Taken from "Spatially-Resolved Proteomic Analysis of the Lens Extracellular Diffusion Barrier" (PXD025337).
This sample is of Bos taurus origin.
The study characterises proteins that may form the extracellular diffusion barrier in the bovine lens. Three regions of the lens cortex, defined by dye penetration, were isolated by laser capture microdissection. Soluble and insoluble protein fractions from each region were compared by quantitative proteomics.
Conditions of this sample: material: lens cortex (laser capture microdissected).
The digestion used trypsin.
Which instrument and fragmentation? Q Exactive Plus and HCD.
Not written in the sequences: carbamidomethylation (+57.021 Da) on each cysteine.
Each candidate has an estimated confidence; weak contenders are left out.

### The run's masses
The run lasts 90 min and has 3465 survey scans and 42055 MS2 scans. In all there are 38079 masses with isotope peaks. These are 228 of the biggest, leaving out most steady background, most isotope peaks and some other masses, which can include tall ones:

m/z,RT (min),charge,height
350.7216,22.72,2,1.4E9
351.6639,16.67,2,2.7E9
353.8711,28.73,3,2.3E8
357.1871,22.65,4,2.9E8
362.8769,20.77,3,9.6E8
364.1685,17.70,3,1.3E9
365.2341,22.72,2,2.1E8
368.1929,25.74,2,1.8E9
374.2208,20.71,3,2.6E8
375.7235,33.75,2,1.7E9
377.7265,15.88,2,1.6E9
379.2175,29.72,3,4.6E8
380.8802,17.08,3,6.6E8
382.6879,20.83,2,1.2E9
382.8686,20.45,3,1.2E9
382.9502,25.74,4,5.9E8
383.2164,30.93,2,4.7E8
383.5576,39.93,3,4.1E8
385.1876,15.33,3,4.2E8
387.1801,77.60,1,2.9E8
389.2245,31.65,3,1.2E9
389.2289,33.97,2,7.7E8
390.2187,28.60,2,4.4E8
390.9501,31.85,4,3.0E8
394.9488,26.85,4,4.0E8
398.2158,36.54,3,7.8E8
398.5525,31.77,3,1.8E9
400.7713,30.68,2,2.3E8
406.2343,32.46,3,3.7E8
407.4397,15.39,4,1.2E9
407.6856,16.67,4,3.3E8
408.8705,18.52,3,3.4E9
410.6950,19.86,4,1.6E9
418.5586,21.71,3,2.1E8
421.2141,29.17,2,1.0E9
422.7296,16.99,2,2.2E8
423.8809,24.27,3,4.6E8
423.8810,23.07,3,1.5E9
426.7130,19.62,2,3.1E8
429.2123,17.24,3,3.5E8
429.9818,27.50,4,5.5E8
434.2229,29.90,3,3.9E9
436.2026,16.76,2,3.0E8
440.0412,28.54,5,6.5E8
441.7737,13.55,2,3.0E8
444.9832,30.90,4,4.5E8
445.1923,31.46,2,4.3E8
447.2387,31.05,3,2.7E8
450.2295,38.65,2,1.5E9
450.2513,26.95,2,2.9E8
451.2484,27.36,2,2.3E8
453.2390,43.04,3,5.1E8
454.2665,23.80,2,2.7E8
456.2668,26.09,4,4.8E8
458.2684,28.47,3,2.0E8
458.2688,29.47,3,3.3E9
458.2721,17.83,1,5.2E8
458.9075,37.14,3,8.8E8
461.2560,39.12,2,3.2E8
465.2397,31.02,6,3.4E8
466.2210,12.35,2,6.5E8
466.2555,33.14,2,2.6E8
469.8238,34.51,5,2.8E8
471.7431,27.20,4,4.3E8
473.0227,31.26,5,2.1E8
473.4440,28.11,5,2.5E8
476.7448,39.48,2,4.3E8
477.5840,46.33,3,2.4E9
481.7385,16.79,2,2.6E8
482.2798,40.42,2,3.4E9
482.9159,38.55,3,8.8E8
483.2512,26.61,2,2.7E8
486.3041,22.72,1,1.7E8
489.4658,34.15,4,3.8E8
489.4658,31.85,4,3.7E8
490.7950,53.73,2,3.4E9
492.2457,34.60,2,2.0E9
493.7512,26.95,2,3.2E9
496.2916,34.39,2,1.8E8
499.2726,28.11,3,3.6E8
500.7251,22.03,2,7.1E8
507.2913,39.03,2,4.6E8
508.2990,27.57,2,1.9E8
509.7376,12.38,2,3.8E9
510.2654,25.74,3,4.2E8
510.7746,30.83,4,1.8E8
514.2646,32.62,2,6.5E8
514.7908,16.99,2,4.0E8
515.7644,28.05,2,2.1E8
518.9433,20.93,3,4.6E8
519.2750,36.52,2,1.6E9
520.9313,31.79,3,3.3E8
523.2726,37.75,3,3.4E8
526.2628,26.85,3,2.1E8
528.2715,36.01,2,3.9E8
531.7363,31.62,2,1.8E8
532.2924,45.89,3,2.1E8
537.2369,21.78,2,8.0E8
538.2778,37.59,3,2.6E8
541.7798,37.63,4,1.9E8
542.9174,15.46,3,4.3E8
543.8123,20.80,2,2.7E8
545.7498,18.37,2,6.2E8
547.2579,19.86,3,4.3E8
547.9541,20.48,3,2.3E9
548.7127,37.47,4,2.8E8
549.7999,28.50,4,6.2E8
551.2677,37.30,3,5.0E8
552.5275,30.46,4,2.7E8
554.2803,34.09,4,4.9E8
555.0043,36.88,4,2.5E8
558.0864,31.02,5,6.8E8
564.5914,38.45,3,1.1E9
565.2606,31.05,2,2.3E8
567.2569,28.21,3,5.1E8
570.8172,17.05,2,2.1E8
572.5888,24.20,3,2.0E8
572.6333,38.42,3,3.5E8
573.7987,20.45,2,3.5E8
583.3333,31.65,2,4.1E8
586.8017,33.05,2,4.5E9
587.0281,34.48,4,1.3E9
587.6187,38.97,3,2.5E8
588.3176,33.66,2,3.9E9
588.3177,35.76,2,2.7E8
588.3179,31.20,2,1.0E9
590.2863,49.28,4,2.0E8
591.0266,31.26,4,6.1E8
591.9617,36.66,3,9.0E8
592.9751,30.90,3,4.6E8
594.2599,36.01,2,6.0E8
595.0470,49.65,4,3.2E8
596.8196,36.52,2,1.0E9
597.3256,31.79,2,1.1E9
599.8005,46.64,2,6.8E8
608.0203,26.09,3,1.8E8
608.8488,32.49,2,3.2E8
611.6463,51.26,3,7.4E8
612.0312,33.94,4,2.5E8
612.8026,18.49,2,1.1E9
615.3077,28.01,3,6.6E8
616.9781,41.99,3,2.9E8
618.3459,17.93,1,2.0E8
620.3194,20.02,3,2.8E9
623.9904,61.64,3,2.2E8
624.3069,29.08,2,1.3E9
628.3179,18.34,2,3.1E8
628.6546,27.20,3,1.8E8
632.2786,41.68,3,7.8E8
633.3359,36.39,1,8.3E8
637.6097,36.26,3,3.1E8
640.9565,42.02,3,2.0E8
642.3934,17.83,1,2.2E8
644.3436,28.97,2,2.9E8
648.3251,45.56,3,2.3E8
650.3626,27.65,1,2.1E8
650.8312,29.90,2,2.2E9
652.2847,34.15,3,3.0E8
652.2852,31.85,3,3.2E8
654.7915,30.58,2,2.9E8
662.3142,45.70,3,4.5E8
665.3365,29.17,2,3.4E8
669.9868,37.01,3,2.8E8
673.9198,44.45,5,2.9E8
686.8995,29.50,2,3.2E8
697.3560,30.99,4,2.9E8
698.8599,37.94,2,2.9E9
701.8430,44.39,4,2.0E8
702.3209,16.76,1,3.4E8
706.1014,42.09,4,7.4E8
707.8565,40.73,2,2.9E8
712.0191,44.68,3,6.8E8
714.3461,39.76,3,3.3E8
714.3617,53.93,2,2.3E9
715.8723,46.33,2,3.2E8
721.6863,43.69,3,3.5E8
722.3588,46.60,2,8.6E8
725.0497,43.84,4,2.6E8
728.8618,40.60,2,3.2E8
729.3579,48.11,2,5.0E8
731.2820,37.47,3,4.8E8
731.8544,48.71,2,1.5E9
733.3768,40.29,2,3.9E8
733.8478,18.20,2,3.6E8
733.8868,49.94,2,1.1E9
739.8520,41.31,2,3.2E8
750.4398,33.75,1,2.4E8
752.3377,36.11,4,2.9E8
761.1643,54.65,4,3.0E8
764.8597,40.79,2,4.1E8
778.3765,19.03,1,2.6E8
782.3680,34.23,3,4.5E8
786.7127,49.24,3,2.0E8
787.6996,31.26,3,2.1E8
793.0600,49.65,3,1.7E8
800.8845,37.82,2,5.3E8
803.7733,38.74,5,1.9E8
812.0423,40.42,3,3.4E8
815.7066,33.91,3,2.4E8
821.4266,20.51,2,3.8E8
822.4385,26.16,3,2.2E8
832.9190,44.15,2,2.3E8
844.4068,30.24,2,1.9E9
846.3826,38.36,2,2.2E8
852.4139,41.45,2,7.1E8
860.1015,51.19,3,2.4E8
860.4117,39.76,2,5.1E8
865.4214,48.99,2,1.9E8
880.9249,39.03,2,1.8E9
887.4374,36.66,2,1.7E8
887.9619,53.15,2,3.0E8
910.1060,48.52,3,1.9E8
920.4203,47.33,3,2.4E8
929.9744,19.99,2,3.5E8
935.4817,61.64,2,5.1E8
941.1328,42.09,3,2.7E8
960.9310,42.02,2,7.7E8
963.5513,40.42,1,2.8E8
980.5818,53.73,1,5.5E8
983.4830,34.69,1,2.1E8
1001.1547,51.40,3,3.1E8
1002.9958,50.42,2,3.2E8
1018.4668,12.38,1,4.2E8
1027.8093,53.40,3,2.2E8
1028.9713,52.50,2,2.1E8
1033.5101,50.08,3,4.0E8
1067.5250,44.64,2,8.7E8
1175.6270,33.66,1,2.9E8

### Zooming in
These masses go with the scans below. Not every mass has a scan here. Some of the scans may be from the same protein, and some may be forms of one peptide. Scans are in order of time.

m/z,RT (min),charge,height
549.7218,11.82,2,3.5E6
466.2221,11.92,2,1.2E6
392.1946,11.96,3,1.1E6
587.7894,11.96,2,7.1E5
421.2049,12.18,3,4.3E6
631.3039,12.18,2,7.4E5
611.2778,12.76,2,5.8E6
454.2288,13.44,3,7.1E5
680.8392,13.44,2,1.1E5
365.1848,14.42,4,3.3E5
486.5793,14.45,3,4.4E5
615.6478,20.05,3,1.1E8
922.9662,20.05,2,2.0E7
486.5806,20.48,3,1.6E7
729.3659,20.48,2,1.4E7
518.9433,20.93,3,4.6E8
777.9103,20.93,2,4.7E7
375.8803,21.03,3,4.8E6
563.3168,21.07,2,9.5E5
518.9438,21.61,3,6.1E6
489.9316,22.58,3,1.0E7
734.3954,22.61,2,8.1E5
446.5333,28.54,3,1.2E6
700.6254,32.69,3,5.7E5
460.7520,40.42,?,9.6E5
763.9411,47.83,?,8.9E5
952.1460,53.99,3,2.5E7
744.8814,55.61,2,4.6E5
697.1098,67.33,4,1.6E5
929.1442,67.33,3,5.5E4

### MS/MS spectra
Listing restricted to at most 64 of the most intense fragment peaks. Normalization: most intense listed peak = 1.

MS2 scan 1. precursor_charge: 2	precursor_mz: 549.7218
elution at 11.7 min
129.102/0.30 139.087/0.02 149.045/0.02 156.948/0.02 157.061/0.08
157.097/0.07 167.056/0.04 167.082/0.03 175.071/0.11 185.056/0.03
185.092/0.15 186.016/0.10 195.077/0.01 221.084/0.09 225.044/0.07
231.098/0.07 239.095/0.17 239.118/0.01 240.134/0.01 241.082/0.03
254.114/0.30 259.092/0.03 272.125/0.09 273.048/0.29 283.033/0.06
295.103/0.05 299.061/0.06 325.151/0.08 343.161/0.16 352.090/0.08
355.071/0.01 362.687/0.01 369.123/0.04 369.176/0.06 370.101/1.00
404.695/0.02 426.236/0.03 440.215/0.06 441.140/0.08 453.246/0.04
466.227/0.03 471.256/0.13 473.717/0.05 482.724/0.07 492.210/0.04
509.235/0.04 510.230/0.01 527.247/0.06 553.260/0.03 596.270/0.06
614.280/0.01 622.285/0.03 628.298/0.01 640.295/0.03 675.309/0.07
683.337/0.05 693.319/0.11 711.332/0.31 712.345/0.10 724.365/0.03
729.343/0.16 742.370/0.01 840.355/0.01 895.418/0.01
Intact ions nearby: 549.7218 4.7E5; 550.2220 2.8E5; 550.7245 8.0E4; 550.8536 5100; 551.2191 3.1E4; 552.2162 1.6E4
Fragment assignments: 370.101 = y3 | 711.332 = b7-H2O | 273.048 = y2 | 343.161 = y4-H3PO4 | 729.343 = b7 | 185.092 = int(PS) | 175.071 = y2-H3PO4 | 186.016 = y1 | 272.125 = y3-H3PO4 | 352.090 = y3-H2O | 441.140 = y4 | 157.097 = int(PS-CO) | 231.098 = a2 | 369.176 = b3-H2O | 527.247 = int(PSSAPS) | 440.215 = int(PSSAP) | 241.082 = b2-H2O | 259.092 = b2 | 553.260 = b5-H2O | 466.227 = b4-H2O | 640.295 = b6-H2O | 167.082 = int(PS-H2O) | 404.695 = b8-H2O 2+ | 614.280 = y7-H3PO4 | 742.370 = y8-H3PO4 | 840.355 = y8 | 895.418 = b9-H2O
Call: EEKPSSAPSS[Phospho], more likely than not, 80% or EEKPSSAPS[Phospho]S, less likely, 20%
The fragments leave the site open.
Source protein: Alpha-crystallin A chain (CRYAA, P02470)

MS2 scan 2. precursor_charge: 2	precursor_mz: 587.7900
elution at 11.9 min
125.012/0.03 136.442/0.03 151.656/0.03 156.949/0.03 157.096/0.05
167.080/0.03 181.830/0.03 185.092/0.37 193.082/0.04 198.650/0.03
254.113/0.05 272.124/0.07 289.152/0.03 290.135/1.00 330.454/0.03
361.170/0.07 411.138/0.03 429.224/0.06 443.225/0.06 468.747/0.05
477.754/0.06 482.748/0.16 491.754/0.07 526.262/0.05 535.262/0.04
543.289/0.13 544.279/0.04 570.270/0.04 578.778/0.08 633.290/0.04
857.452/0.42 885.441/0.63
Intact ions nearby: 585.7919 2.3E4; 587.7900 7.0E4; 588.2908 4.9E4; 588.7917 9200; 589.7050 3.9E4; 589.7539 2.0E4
Fragment assignments: 290.135 = y3 | 885.441 = b8 | 857.452 = a8 | 185.092 = int(PS) | 482.748 = b9-H2O 2+ | 543.289 = b4 | 578.778 = p-H2O 2+ | 272.124 = y3-H2O | 491.754 = b9 2+ | 361.170 = y4 | 443.225 = b8 2+ | 157.096 = int(PS-CO) | 526.262 = b4-NH3 | 535.262 = b10 2+ | 193.082 = y2 | 167.080 = int(PS-H2O)
Call: REEKPSSAPSS, almost certain, 99%
Source protein: Alpha-crystallin A chain (CRYAA, P02470)

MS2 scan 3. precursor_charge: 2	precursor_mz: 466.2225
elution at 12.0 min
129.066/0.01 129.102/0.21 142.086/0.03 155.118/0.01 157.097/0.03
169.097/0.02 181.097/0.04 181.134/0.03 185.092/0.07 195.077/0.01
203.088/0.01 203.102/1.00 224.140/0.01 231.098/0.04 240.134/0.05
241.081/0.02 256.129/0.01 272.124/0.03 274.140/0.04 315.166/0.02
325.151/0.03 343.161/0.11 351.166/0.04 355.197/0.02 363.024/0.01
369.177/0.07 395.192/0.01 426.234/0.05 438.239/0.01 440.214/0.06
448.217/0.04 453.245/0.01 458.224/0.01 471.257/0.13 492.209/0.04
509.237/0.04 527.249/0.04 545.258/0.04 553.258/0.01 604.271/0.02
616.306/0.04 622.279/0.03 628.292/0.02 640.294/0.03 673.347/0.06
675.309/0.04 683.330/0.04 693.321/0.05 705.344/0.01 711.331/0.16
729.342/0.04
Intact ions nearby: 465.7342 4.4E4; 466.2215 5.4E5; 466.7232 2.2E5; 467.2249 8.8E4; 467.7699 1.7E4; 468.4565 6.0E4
Fragment assignments: 203.102 = y2 | 711.331 = b7-H2O | 343.161 = y4-H2O | 185.092 = y2-H2O | 369.177 = b3-H2O | 673.347 = y7 | 440.214 = int(PSSAP) | 729.342 = b7 | 274.140 = y3 | 231.098 = a2 | 545.258 = y6 | 527.249 = y6-H2O | 272.124 = int(PSS) | 640.294 = b6-H2O | 169.097 = int(AP) | 241.081 = b2-H2O | 355.197 = int(EKP) | 553.258 = b5-H2O | 256.129 = y3-H2O
Call: EEKPSSAPS, almost certain, 98%
Source protein: Alpha-crystallin A chain (CRYAA, P02470)

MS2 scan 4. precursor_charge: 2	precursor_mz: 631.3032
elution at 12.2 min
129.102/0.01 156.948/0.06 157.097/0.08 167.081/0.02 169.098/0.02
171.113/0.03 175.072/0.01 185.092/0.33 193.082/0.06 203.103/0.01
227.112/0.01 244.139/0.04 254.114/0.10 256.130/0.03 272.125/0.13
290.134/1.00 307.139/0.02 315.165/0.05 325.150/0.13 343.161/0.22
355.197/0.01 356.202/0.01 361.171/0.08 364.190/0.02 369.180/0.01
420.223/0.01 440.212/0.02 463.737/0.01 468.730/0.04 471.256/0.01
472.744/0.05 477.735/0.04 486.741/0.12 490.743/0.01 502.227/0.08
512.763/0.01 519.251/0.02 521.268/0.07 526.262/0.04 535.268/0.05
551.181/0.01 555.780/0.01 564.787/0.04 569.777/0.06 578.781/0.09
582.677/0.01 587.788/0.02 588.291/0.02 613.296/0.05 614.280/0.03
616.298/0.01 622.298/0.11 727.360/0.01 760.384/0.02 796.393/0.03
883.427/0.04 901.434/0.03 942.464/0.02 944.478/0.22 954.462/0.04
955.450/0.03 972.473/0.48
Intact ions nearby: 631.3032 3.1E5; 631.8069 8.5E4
Relative to scan 2, this peptide measures about 87.03 Da heavier. The peaks in common include that scan's y2, y3 and y4. Moved by the same mass, divided by the ion's charge: scan 2's b8 to 972.473 (b9 here), b8 2+ to 486.741 (b9 2+ here), b9 2+ to 535.268 (b10 2+ here), b10 2+ to 578.781 (b11 2+ here).
Fragment assignments: 290.134 = y3 | 972.473 = b9 | 185.092 = int(PS) | 944.478 = a9 | 343.161 = y4-H2O | 272.125 = y3-H2O | 486.741 = b9 2+ | 622.298 = p-H2O 2+ | 578.781 = b11 2+ | 157.097 = int(PS-CO) | 502.227 = b4 | 361.171 = y4 | 569.777 = b11-H2O 2+ | 193.082 = y2 | 535.268 = b10 2+ | 613.296 = b5-NH3 | 883.427 = b8-H2O | 954.462 = b9-H2O | 477.735 = b9-H2O 2+ | 526.262 = b10-H2O 2+ | 244.139 = b2 | 796.393 = b7-H2O | 955.450 = b9-NH3 | 614.280 = y7-H2O | 256.130 = int(SAP) | 901.434 = b8 | 440.212 = int(PSSAP) | 588.291 = y11 2+ 13C | 364.190 = b6 2+ | 167.081 = int(PS-H2O) | 587.788 = y11 2+ | 760.384 = y8 | 169.098 = int(AP) | 227.112 = b2-NH3 | 175.072 = y2-H2O | 355.197 = int(EKP)
Call: SREEKPSSAPSS, almost certain, 99%
Source protein: Alpha-crystallin A chain (CRYAA, P02470)

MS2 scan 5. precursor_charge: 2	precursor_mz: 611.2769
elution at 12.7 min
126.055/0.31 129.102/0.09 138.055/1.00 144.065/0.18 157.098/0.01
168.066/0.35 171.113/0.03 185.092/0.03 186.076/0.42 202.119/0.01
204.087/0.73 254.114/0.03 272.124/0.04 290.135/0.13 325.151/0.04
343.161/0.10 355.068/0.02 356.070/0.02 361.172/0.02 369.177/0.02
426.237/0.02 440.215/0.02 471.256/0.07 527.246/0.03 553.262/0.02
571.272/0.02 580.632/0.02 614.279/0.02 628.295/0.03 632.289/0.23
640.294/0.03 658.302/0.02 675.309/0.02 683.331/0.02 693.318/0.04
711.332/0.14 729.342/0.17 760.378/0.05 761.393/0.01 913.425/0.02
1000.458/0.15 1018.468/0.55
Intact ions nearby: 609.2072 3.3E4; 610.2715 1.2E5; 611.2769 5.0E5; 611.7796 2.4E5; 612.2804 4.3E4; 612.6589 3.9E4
Fragment assignments: 138.055 = HexNAc fragment oxonium | 204.087 = HexNAc oxonium | 1018.468 = Y0 | 186.076 = HexNAc-H2O oxonium | 168.066 = HexNAc-2H2O oxonium | 632.289 = y7 | 144.065 = HexNAc fragment oxonium | 729.342 = b7 | 711.332 = b7-H2O | 290.135 = y3 | 343.161 = y4-H2O | 760.378 = y8 | 272.124 = y3-H2O | 185.092 = int(PS) | 527.246 = int(PSSAPS) | 640.294 = b6-H2O | 658.302 = b6 | 440.215 = int(PSSAP) | 913.425 = b9 | 369.177 = b3-H2O | 614.279 = y7-H2O | 553.262 = b5-H2O | 361.172 = y4 | 571.272 = b5 | 157.098 = int(PS-CO)
Call: EEKPSSAPSS, carrying O-linked sugar of composition HexNAc1 (+203.079 Da) at an undetermined site, highly likely, 90%
Source protein: Alpha-crystallin A chain (CRYAA, P02470)

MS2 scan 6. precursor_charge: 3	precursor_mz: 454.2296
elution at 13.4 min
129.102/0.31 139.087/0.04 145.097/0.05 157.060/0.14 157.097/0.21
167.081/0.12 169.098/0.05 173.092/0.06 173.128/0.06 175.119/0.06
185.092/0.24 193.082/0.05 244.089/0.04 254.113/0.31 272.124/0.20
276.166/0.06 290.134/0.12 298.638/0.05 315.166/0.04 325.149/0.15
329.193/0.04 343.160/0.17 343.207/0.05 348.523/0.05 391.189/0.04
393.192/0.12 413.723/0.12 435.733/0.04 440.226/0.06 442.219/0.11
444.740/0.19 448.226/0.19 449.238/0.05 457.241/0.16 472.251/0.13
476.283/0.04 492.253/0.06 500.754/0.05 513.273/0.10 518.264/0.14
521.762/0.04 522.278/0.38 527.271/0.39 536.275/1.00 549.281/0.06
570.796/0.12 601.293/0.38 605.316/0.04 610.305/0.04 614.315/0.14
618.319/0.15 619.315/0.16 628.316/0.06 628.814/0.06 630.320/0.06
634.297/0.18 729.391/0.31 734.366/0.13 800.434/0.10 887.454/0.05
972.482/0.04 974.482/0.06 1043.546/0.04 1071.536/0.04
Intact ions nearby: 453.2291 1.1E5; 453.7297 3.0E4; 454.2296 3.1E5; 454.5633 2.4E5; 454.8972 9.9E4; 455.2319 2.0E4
Compared with scan 4, this peptide measures about 99.08 Da heavier. Recurring here: scan 4's y2 and y3. Shifted by that mass, divided by the ion's charge: scan 4's b2 to 343.207 (b3 here), b4 to 601.293 (b5 here), b6 2+ to 413.723 (b7 2+ here), b9 to 1071.536 (b10 here), b9 2+ to 536.275 (b10 2+ here).
Fragment assignments: 536.275 = b10 2+ | 527.271 = b10-H2O 2+ | 601.293 = b5 | 729.391 = b6 | 185.092 = int(PS) | 157.097 = int(PS-CO) | 272.124 = y3-H2O | 448.226 = p-H2O 3+ | 343.160 = y4-H2O | 619.315 = b12-H2O 2+ | 457.241 = b8 2+ | 472.251 = b4 | 167.081 = int(PS-H2O) | 413.723 = b7 2+ | 290.134 = y3 | 628.814 = b12 2+ 13C | 628.316 = b12 2+ | 500.754 = b9 2+ | 193.082 = y2 | 343.207 = b3 | 169.098 = b2-H2O | 1043.546 = a10 | 1071.536 = b10
Call: VSREEKPSSAPSS, almost certain, 99%
Source protein: Alpha-crystallin A chain (CRYAA, P02470)

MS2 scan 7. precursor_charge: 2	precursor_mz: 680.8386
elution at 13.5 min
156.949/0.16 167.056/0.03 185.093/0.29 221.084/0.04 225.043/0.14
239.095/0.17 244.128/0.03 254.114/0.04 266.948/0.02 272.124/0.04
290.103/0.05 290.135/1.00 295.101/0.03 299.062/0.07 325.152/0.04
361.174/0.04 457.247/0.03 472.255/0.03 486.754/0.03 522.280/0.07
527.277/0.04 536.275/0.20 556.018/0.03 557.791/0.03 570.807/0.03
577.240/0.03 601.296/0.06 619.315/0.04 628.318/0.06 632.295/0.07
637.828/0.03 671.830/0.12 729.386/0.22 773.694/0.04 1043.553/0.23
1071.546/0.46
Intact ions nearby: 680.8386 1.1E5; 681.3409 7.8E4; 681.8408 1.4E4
Same neutral mass as scan 6, at another charge and at about the same time. Recurring here: scan 6's b4, b5, b6, b8 2+, b10, b10 2+, b12 2+ and y3.
Fragment assignments: 290.135 = y3 | 1071.546 = b10 | 185.093 = int(PS) | 1043.553 = a10 | 729.386 = b6 | 536.275 = b10 2+ | 671.830 = p-H2O 2+ | 632.295 = y7 | 628.318 = b12 2+ | 601.296 = b5 | 619.315 = b12-H2O 2+ | 527.277 = b10-H2O 2+ | 272.124 = y3-H2O | 361.174 = y4 | 472.255 = b4 | 457.247 = b8 2+
Call: VSREEKPSSAPSS, almost certain, 99%
Source protein: Alpha-crystallin A chain (CRYAA, P02470)

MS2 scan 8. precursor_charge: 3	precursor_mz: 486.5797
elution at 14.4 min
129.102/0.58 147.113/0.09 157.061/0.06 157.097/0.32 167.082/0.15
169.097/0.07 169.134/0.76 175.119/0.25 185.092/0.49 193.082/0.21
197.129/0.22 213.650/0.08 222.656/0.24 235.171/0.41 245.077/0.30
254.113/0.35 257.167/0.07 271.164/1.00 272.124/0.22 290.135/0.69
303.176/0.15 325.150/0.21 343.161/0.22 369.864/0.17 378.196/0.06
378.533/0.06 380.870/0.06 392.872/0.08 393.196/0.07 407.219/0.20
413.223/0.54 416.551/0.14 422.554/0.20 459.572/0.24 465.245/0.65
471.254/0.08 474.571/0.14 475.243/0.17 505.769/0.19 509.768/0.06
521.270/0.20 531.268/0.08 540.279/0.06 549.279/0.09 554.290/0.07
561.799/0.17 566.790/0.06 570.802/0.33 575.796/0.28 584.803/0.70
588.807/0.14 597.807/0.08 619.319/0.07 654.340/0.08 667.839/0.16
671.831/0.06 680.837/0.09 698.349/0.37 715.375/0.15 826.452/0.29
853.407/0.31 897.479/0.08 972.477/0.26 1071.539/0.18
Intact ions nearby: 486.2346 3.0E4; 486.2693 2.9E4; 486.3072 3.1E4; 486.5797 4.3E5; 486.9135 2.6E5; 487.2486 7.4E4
Compared with scan 6, this peptide measures about 97.05 Da heavier. Recurring here: scan 6's y2 and y3. Moved by the same mass, divided by the ion's charge: that scan's b5 to 698.349 (b6 here), b6 to 826.452 (b7 here), b8 2+ to 505.769 (b9 2+ here), b9 2+ to 549.279 (b10 2+ here), b10 2+ to 584.803 (b11 2+ here).
Fragment assignments: 169.134 = a2 | 584.803 = b11 2+ | 290.135 = y3 | 698.349 = b6 | 826.452 = b7 | 575.796 = b11-H2O 2+ | 343.161 = y4-H2O | 197.129 = b2 | 272.124 = y3-H2O | 193.082 = y2 | 505.769 = b9 2+ | 667.839 = b13-H2O 2+ | 680.837 = y13 2+ | 549.279 = b10 2+ | 671.831 = y13-H2O 2+ | 540.279 = b10-H2O 2+
Call: PVSREEKPSSAPSS, almost certain, 99%
Source protein: Alpha-crystallin A chain (CRYAA, P02470)

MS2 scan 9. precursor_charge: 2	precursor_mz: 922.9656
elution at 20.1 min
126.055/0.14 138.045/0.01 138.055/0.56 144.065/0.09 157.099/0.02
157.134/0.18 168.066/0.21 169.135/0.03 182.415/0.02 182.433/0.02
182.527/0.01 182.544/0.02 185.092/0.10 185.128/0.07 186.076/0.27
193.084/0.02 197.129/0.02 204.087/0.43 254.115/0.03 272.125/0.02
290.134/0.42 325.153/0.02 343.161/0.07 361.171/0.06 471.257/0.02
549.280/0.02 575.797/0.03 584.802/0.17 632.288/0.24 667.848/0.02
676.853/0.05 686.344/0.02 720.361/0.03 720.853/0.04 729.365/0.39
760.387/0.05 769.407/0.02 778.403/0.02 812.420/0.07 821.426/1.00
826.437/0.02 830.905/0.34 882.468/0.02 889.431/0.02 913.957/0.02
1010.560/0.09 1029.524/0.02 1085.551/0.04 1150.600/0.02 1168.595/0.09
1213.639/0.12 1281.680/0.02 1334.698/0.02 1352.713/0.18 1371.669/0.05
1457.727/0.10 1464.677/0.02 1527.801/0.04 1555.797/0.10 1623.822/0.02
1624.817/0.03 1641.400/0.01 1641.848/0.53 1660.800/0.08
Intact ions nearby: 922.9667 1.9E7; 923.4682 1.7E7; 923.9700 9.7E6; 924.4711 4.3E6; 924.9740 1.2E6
Fragment assignments: 821.426 = Y0 2+ | 138.055 = HexNAc fragment oxonium | 1641.848 = Y0 | 204.087 = HexNAc oxonium | 290.134 = y3 | 729.365 = y14 2+ | 186.076 = HexNAc-H2O oxonium | 632.288 = y7 | 168.066 = HexNAc-2H2O oxonium | 157.134 = a2 | 1352.713 = b13 | 1457.727 = y14 | 185.092 = int(PS) | 1010.560 = b9 | 144.065 = HexNAc fragment oxonium | 185.128 = b2 | 343.161 = y4-H2O | 361.171 = y4 | 760.387 = y8 | 676.853 = b13 2+ | 720.853 = y14-NH3 2+ | 169.135 = int(PV-CO) | 720.361 = y14-H2O 2+ | 193.084 = y2 | 272.125 = y3-H2O | 157.099 = int(PS-CO) | 882.468 = b8 | 1281.680 = b12 | 889.431 = y9 | 1334.698 = b13-H2O | 197.129 = int(PV) | 667.848 = b13-H2O 2+
Call: AIPVSREEKPSSAPSS plus O-linked sugar of composition HexNAc1 (+203.079 Da), site not determined, highly likely, 90%
Source protein: Alpha-crystallin A chain (CRYAA, P02470)

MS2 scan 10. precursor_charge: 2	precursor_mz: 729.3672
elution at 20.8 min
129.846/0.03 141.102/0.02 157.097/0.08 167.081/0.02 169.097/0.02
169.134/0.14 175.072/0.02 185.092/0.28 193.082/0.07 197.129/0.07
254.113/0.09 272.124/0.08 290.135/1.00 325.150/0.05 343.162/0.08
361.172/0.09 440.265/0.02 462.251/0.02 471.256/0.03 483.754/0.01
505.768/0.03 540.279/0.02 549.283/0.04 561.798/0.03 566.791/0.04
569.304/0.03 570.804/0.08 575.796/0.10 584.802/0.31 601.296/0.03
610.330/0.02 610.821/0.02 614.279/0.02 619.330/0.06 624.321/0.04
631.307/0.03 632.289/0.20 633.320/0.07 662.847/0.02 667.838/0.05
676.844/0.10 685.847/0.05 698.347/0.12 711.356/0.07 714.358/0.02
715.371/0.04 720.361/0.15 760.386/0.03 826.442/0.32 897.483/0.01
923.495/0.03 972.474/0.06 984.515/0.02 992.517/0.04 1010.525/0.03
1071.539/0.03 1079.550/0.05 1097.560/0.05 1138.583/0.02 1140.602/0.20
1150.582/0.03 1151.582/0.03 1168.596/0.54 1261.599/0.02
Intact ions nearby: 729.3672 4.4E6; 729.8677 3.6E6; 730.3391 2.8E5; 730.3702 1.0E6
The same neutral mass as scan 8, at another charge, but 6 min later. Shared peaks include scan 8's b2, b6, b7, b9 2+, b10 2+, b11 2+, y2 and y3.
Fragment assignments: 290.135 = y3 | 1168.596 = b11 | 826.442 = b7 | 584.802 = b11 2+ | 185.092 = int(PS) | 1140.602 = a11 | 632.289 = y7 | 720.361 = p-H2O 2+ | 169.134 = a2 | 698.347 = b6 | 676.844 = b13 2+ | 575.796 = b11-H2O 2+ | 361.172 = y4 | 157.097 = int(PS-CO) | 272.124 = y3-H2O | 343.162 = y4-H2O | 197.129 = b2 | 193.082 = y2 | 1097.560 = b10 | 1079.550 = b10-H2O | 667.838 = b13-H2O 2+ | 624.321 = b12-H2O 2+ | 992.517 = b9-H2O | 549.283 = b10 2+ | 1151.582 = b11-H2O 13C | 760.386 = y8 | 569.304 = b5 | 631.307 = y12 2+ | 1150.582 = b11-H2O | 505.768 = b9 2+ | 923.495 = b8 | 1010.525 = b9 | 462.251 = b8 2+ | 1261.599 = y12 | 440.265 = b4 | 169.097 = int(AP) | 540.279 = b10-H2O 2+ | 167.081 = int(PS-H2O) | 141.102 = int(AP-CO) | 175.072 = y2-H2O | 614.279 = y7-H2O
Call: PVSREEKPSSAPSS, almost certain, 99%
Source protein: Alpha-crystallin A chain (CRYAA, P02470)

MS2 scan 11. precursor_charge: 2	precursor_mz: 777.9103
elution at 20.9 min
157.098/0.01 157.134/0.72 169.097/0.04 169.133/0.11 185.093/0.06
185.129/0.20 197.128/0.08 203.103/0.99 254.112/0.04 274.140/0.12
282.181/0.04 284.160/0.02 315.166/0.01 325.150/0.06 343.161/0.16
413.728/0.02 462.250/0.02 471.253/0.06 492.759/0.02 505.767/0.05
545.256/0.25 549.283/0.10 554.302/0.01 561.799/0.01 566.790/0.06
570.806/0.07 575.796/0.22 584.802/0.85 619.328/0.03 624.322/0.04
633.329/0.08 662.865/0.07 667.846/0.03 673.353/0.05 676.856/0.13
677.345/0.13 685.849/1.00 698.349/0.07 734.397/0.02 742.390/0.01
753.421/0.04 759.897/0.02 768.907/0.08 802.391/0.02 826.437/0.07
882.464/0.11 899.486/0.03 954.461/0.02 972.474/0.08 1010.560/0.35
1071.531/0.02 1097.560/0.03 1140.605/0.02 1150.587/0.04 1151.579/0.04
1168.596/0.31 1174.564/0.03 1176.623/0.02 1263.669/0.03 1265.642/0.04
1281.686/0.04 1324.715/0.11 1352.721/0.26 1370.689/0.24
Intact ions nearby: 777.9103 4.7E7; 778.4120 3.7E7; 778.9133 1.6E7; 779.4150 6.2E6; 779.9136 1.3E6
Against scan 3, this peptide measures about 623.38 Da heavier. Shared peaks include scan 3's y2, y3, y6 and y7. Shifted by that mass: scan 3's b7 to 1352.721 (b13 here).
Fragment assignments: 685.849 = y13 2+ | 203.103 = y2 | 157.134 = a2 | 1010.560 = b9 | 1352.721 = b13 | 545.256 = y6 | 1370.689 = y13 | 185.129 = b2 | 343.161 = y4-H2O | 676.856 = b13 2+ | 274.140 = y3 | 882.464 = b8 | 169.133 = int(PV-CO) | 1324.715 = a13 | 768.907 = p-H2O 2+ | 197.128 = int(PV) | 698.349 = int(PVSREE) | 185.093 = y2-H2O | 673.353 = y7 | 1281.686 = b12 | 169.097 = int(AP) | 282.181 = b3 | 753.421 = b7 | 1174.564 = y11 | 667.846 = b13-H2O 2+ | 1263.669 = b12-H2O | 1176.623 = b11-H2O | 284.160 = int(PVS) | 802.391 = y8 | 742.390 = y14 2+
Call: AIPVSREEKPSSAPS, almost certain, 99%
Source protein: Alpha-crystallin A chain (CRYAA, P02470)

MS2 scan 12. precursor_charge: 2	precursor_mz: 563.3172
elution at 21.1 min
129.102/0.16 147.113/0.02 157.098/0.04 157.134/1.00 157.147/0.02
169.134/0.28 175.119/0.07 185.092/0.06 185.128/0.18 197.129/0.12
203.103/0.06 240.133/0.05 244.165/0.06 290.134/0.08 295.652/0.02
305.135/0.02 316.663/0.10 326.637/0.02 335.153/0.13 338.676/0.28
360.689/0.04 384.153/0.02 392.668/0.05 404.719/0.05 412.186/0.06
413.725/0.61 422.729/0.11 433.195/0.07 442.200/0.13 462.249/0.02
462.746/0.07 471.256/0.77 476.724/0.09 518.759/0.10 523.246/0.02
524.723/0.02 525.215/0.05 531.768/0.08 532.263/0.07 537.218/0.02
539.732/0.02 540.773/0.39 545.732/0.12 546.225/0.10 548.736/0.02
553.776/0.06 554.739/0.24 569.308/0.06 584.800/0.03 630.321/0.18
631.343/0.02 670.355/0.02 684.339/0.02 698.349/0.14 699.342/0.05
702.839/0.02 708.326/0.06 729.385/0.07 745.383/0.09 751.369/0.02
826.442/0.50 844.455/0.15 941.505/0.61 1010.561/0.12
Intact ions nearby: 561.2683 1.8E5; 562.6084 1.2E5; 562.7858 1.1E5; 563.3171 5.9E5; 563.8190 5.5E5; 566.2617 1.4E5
Relative to scan 11, the neutral mass is about 429.19 Da lighter. Recurring here: that scan's b2 and b9. Shifted by that mass, divided by the ion's charge: that scan's y7 to 244.165 (y2 here), y11 to 745.383 (y6 here), y13 to 941.505 (y8 here), y13 2+ to 471.256 (y8 2+ here).
Fragment assignments: 157.134 = a2 | 471.256 = y8 2+ | 413.725 = y7-H2O 2+ | 941.505 = y8 | 826.442 = y7-H2O | 169.134 = int(PV-CO) | 185.128 = b2 | 844.455 = y7 | 698.349 = int(PVSREE) | 197.129 = int(PV) | 1010.561 = b9 | 422.729 = y7 2+ | 745.383 = y6 | 462.746 = y8-NH3 2+ | 244.165 = y2 | 569.308 = int(PVSRE) | 462.249 = y8-H2O 2+
Call: AIPVSREEKP, almost certain, 98%
Source protein: Alpha-crystallin A chain (CRYAA, P02470)

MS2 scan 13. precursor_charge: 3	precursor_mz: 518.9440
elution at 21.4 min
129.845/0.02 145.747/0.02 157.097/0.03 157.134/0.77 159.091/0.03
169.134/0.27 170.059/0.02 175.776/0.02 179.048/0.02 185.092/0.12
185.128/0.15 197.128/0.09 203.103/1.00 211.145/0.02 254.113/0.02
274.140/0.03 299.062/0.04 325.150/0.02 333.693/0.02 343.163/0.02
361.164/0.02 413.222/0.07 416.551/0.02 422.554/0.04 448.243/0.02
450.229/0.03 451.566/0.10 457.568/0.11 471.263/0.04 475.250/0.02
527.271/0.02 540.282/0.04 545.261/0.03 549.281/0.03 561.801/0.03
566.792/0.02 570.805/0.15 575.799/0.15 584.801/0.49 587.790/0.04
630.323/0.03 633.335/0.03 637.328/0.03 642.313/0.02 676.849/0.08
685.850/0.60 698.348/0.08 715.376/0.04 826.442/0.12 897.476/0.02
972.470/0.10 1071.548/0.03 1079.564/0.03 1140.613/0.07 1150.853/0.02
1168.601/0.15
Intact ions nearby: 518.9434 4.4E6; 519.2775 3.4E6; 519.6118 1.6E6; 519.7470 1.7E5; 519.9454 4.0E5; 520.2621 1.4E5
Same neutral mass as scan 11, in a different charge state and at about the same time. Shared peaks include scan 11's b2, y2, y3, y6 and y13 2+.
Fragment assignments: 203.103 = y2 | 157.134 = a2 | 685.850 = y13 2+ | 169.134 = int(PV-CO) | 185.128 = b2 | 185.092 = y2-H2O | 457.568 = y13 3+ | 197.128 = int(PV) | 698.348 = int(PVSREE) | 587.790 = y11 2+ | 637.328 = y12 2+ | 545.261 = y6 | 274.140 = y3 | 343.163 = y4-H2O | 211.145 = int(IP)
Call: AIPVSREEKPSSAPS, highly likely, 90%
Source protein: Alpha-crystallin A chain (CRYAA, P02470)

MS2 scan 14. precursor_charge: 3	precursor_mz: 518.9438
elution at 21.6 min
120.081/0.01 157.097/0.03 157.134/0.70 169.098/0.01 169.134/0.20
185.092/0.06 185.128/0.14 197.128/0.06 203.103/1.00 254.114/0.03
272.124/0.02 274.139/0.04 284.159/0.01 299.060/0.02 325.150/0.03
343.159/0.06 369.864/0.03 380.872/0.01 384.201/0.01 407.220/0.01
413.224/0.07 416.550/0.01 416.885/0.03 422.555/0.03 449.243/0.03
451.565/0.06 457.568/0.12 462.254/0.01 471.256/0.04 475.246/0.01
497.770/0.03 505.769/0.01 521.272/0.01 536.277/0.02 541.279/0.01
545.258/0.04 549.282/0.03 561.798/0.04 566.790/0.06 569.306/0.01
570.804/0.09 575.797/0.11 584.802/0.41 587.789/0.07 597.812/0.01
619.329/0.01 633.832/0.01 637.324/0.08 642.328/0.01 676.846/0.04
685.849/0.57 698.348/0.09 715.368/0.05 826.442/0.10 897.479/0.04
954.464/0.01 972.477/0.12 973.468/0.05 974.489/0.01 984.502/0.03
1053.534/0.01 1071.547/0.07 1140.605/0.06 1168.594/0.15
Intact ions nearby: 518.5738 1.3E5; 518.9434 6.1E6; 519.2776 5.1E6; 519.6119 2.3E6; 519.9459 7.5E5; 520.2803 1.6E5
The same precursor as scan 13 and at about the same time. The peaks in common include that scan's b2, y2, y3, y6, y11 2+, y12 2+, y13 2+ and y13 3+.
Fragment assignments: 203.103 = y2 | 157.134 = a2 | 685.849 = y13 2+ | 169.134 = int(PV-CO) | 185.128 = b2 | 457.568 = y13 3+ | 698.348 = int(PVSREE) | 637.324 = y12 2+ | 587.789 = y11 2+ | 197.128 = int(PV) | 185.092 = y2-H2O | 343.159 = y4-H2O | 274.139 = y3 | 545.258 = y6 | 676.846 = y13-H2O 2+ | 254.114 = int(PSS-H2O) | 272.124 = int(PSS) | 169.098 = int(AP) | 569.306 = int(PVSRE) | 284.159 = int(PVS)
Call: AIPVSREEKPSSAPS, highly likely, 90%
Source protein: Alpha-crystallin A chain (CRYAA, P02470)

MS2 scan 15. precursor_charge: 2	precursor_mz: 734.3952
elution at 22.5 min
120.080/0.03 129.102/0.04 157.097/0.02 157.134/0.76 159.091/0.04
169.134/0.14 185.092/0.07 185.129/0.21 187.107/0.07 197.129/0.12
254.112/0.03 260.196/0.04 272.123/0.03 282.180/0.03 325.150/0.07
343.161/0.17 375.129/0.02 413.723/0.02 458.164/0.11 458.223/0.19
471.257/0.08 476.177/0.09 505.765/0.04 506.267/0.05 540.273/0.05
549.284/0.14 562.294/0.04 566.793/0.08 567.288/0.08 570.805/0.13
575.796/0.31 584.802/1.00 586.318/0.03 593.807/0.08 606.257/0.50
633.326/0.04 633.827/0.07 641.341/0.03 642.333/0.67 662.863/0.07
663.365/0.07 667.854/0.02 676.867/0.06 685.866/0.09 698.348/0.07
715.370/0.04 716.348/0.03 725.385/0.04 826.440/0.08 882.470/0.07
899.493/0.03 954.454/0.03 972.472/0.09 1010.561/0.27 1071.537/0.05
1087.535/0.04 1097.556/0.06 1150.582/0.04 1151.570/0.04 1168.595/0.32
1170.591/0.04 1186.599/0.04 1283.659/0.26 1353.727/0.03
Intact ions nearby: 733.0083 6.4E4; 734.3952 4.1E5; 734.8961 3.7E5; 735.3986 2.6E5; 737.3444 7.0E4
Compared with scan 11, this peptide measures about 87.03 Da lighter. Recurring here: scan 11's b2, b3, b8, b9 and b13 2+. Moved by the same mass: that scan's y3 to 187.107 (y2 here), y6 to 458.223 (y5 here), y7 to 586.318 (y6 here), y11 to 1087.535 (y10 here), y13 to 1283.659 (y12 here).
Fragment assignments: 584.802 = y11-H2O 2+ | 157.134 = a2 | 642.333 = y12 2+ | 1168.595 = y11-H2O | 1010.561 = b9 | 1283.659 = y12 | 185.129 = b2 | 458.223 = y5 | 343.161 = y4-H2O | 169.134 = int(PV-CO) | 197.129 = int(PV) | 593.807 = y11 2+ | 882.470 = b8 | 187.107 = y2 | 698.348 = int(PVSREE) | 185.092 = int(PS) | 676.867 = b13 2+ | 725.385 = p-H2O 2+ | 1186.599 = y11 | 1087.535 = y10 | 633.326 = y12-H2O 2+ | 272.123 = int(PSS) | 586.318 = y6 | 254.112 = int(PSS-H2O) | 641.341 = b12 2+ | 282.180 = b3 | 157.097 = int(PS-CO) | 667.854 = b13-H2O 2+
Call: AIPVSREEKPSSAP, almost certain, 99%
Source protein: Alpha-crystallin A chain (CRYAA, P02470)

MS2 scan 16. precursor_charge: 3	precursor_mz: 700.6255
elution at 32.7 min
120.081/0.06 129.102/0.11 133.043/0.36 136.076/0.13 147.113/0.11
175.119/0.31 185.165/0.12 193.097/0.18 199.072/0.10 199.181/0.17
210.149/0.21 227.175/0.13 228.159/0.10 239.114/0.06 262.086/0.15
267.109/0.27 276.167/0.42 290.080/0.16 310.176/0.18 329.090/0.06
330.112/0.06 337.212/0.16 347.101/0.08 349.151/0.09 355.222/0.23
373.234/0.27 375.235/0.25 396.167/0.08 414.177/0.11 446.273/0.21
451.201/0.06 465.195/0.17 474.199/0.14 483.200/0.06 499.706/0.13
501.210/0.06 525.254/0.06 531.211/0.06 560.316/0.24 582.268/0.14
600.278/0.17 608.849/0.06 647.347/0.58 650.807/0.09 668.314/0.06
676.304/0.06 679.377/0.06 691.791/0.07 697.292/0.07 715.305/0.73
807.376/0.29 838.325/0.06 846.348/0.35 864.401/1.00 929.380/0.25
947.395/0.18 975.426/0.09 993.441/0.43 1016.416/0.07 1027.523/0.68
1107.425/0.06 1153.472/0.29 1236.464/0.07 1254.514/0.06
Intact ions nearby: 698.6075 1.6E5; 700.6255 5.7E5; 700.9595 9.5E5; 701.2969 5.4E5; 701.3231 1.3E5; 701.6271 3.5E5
Fragment assignments: 864.401 = y8 | 715.305 = b6 | 647.347 = y6 | 993.441 = y9 | 276.167 = y2 | 133.043 = Imm-C(cam) | 846.348 = b7 | 175.119 = y1 | 1153.472 = y10 | 807.376 = y7 | 267.109 = b2 | 375.235 = y3 | 929.380 = b8-H2O | 560.316 = y5 | 446.273 = y4 | 947.395 = b8 | 465.195 = b8-H2O 2+ | 600.278 = b5 | 290.080 = int(CE) | 262.086 = int(TC) | 474.199 = b8 2+ | 582.268 = b5-H2O | 414.177 = b3 | 975.426 = y9-H2O | 349.151 = b6-H2O 2+ | 347.101 = int(CEG) | 396.167 = b3-H2O | 697.292 = b6-H2O | 1236.464 = b10 | 1107.425 = b9 | 329.090 = int(CEG-H2O) | 501.210 = b4 | 120.081 = Imm-F | 1254.514 = y11 | 483.200 = b4-H2O | 239.114 = a2
Call: HEFSVDMTCEGCSNAVTR, almost certain, 99%
Source protein: Copper transport protein ATOX1 (ATOX1, Q3T0E0)

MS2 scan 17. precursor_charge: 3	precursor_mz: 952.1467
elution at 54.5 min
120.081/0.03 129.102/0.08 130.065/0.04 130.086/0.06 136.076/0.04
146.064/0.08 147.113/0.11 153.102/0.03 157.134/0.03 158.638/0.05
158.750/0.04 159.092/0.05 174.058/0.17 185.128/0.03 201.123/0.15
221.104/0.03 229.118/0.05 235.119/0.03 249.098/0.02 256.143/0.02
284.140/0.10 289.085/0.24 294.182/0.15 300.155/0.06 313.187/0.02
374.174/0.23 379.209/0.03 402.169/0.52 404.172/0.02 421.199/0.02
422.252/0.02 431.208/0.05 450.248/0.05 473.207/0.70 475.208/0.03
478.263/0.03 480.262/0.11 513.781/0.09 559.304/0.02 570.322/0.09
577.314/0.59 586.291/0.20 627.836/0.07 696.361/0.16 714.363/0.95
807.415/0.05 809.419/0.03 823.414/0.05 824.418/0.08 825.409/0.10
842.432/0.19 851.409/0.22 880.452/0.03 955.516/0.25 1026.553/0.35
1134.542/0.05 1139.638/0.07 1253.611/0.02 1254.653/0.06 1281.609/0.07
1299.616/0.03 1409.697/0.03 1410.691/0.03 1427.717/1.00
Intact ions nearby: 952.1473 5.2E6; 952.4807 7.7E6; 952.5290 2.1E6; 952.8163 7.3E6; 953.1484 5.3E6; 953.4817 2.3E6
Fragment assignments: nothing assigned
Call: no confident match

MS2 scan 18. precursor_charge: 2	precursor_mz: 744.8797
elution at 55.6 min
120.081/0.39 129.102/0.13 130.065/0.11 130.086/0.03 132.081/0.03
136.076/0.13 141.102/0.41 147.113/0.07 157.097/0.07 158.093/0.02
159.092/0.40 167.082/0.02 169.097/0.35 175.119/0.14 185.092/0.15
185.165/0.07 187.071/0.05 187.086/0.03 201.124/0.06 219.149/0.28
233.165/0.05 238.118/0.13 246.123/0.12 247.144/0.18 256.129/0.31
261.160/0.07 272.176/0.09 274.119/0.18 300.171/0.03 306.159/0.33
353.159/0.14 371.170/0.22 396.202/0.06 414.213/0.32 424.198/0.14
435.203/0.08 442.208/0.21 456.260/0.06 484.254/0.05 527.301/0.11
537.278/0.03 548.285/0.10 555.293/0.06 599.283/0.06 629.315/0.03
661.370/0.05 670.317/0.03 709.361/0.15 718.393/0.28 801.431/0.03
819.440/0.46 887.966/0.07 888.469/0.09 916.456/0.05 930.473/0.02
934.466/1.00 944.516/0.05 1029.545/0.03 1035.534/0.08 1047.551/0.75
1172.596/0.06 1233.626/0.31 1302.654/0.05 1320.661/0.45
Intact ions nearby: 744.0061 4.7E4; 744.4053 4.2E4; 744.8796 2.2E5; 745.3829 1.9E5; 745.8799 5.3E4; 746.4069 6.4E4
Fragment assignments: 934.466 = y8 | 1047.551 = y9 | 819.440 = y7 | 1320.661 = y11 | 141.102 = a2 | 159.092 = Imm-W | 169.097 = b2 | 306.159 = y2 | 414.213 = a4 | 256.129 = b3 | 1233.626 = y10 | 718.393 = y6 | 371.170 = int(PSW) | 442.208 = b4 | 274.119 = int(SW) | 185.092 = int(PS) | 709.361 = y12 2+ | 424.198 = b4-H2O | 353.159 = int(PSW-H2O) | 175.119 = y1 | 238.118 = b3-H2O | 246.123 = int(SW-CO) | 527.301 = a5 | 548.285 = y4 | 272.176 = int(WI-CO) | 435.203 = y3 | 157.097 = int(PS-CO) | 599.283 = int(PSWID) | 555.293 = b5 | 1302.654 = y11-H2O | 484.254 = int(PSWI) | 916.456 = y8-H2O | 661.370 = y5 | 801.431 = y7-H2O | 1029.545 = y9-H2O | 670.317 = b6 | 537.278 = b5-H2O | 300.171 = int(WI) | 167.082 = int(PS-H2O) | 158.093 = y1-NH3
Call: APSWIDTGLLEMR, more likely than not, 75% or other, less likely, 25%

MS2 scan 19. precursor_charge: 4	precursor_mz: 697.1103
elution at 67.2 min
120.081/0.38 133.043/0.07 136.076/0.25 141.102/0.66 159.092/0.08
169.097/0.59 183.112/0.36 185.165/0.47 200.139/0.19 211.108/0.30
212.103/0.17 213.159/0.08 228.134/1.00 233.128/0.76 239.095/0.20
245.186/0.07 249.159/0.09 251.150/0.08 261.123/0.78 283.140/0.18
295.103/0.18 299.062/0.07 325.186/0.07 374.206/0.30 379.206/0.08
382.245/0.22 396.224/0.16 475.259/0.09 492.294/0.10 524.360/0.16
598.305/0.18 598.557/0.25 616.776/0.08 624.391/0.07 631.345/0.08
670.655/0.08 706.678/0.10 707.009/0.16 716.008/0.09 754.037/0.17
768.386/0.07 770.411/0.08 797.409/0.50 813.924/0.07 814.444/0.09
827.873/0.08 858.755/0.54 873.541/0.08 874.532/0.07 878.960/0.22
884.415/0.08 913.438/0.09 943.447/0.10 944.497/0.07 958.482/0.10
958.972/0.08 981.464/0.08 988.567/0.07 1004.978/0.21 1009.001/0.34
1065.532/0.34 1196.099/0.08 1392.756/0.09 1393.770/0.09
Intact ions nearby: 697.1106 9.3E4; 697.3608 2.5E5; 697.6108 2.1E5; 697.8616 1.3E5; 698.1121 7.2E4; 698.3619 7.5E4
Fragment assignments: 228.134 = b2 | 797.409 = y20 3+ | 120.081 = Imm-F | 1065.532 = y18 2+ | 1009.001 = y17 2+ | 374.206 = int(PYL) | 211.108 = b2-NH3 | 136.076 = Imm-Y | 382.245 = y3 | 200.139 = a2 | 283.140 = int(NPA) | 396.224 = b4 | 492.294 = y4-H2O | 958.482 = y16 2+ | 1393.770 = y12 13C | 475.259 = b5-H2O | 1392.756 = y12 | 379.206 = int(LQH) | 770.411 = y13 2+ | 873.541 = y7 | 325.186 = b3 | 988.567 = y8 | 245.186 = y2 | 133.043 = Imm-C(cam)
Call: INPAPYLTCESFPHAVDHILQHLL, almost certain, 99%
Source protein: Haloacid dehalogenase-like hydrolase domain-containing protein 2 (HDHD2, Q3ZCH9)

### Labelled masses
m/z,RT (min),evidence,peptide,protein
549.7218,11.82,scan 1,EEKPSSAPSS[Phospho] (site uncertain),CRYAA
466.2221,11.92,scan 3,EEKPSSAPS,CRYAA
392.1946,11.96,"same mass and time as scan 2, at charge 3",REEKPSSAPSS,CRYAA
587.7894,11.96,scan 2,REEKPSSAPSS,CRYAA
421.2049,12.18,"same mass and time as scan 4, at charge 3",SREEKPSSAPSS,CRYAA
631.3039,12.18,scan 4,SREEKPSSAPSS,CRYAA
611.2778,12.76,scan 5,"EEKPSSAPSS plus O-linked sugar of composition HexNAc1 (+203.079 Da), site not determined",CRYAA
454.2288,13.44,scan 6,VSREEKPSSAPSS,CRYAA
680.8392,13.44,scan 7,VSREEKPSSAPSS,CRYAA
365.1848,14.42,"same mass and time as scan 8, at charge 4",PVSREEKPSSAPSS,CRYAA
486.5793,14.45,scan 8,PVSREEKPSSAPSS,CRYAA
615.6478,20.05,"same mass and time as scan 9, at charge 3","AIPVSREEKPSSAPSS, carrying O-linked sugar of composition HexNAc1 (+203.079 Da) at an undetermined site",CRYAA
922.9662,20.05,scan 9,AIPVSREEKPSSAPSS with O-linked sugar of composition HexNAc1 (+203.079 Da); the site is not settled,CRYAA
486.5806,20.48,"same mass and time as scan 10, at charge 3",PVSREEKPSSAPSS,CRYAA
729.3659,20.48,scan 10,PVSREEKPSSAPSS,CRYAA
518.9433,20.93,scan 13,AIPVSREEKPSSAPS,CRYAA
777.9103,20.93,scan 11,AIPVSREEKPSSAPS,CRYAA
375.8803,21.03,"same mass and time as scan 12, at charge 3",AIPVSREEKP,CRYAA
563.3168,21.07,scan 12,AIPVSREEKP,CRYAA
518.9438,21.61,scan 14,AIPVSREEKPSSAPS,CRYAA
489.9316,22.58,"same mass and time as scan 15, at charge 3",AIPVSREEKPSSAP,CRYAA
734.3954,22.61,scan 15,AIPVSREEKPSSAP,CRYAA
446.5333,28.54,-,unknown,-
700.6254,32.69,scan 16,HEFSVDMTCEGCSNAVTR,ATOX1
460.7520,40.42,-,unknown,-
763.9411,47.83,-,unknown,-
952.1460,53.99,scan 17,unknown,-
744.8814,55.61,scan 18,APSWIDTGLLEMR (uncertain),-
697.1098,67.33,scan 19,INPAPYLTCESFPHAVDHILQHLL,HDHD2
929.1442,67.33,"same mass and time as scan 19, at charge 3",INPAPYLTCESFPHAVDHILQHLL,HDHD2

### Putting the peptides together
- Scans 1, 2, 3, 4, 5, 6, 7, 8, 9, 10, 11, 12, 13, 14 and 15: 10 peptides of Alpha-crystallin A chain (CRYAA, P02470). These scans cover residues 158-173 of its 173 residues.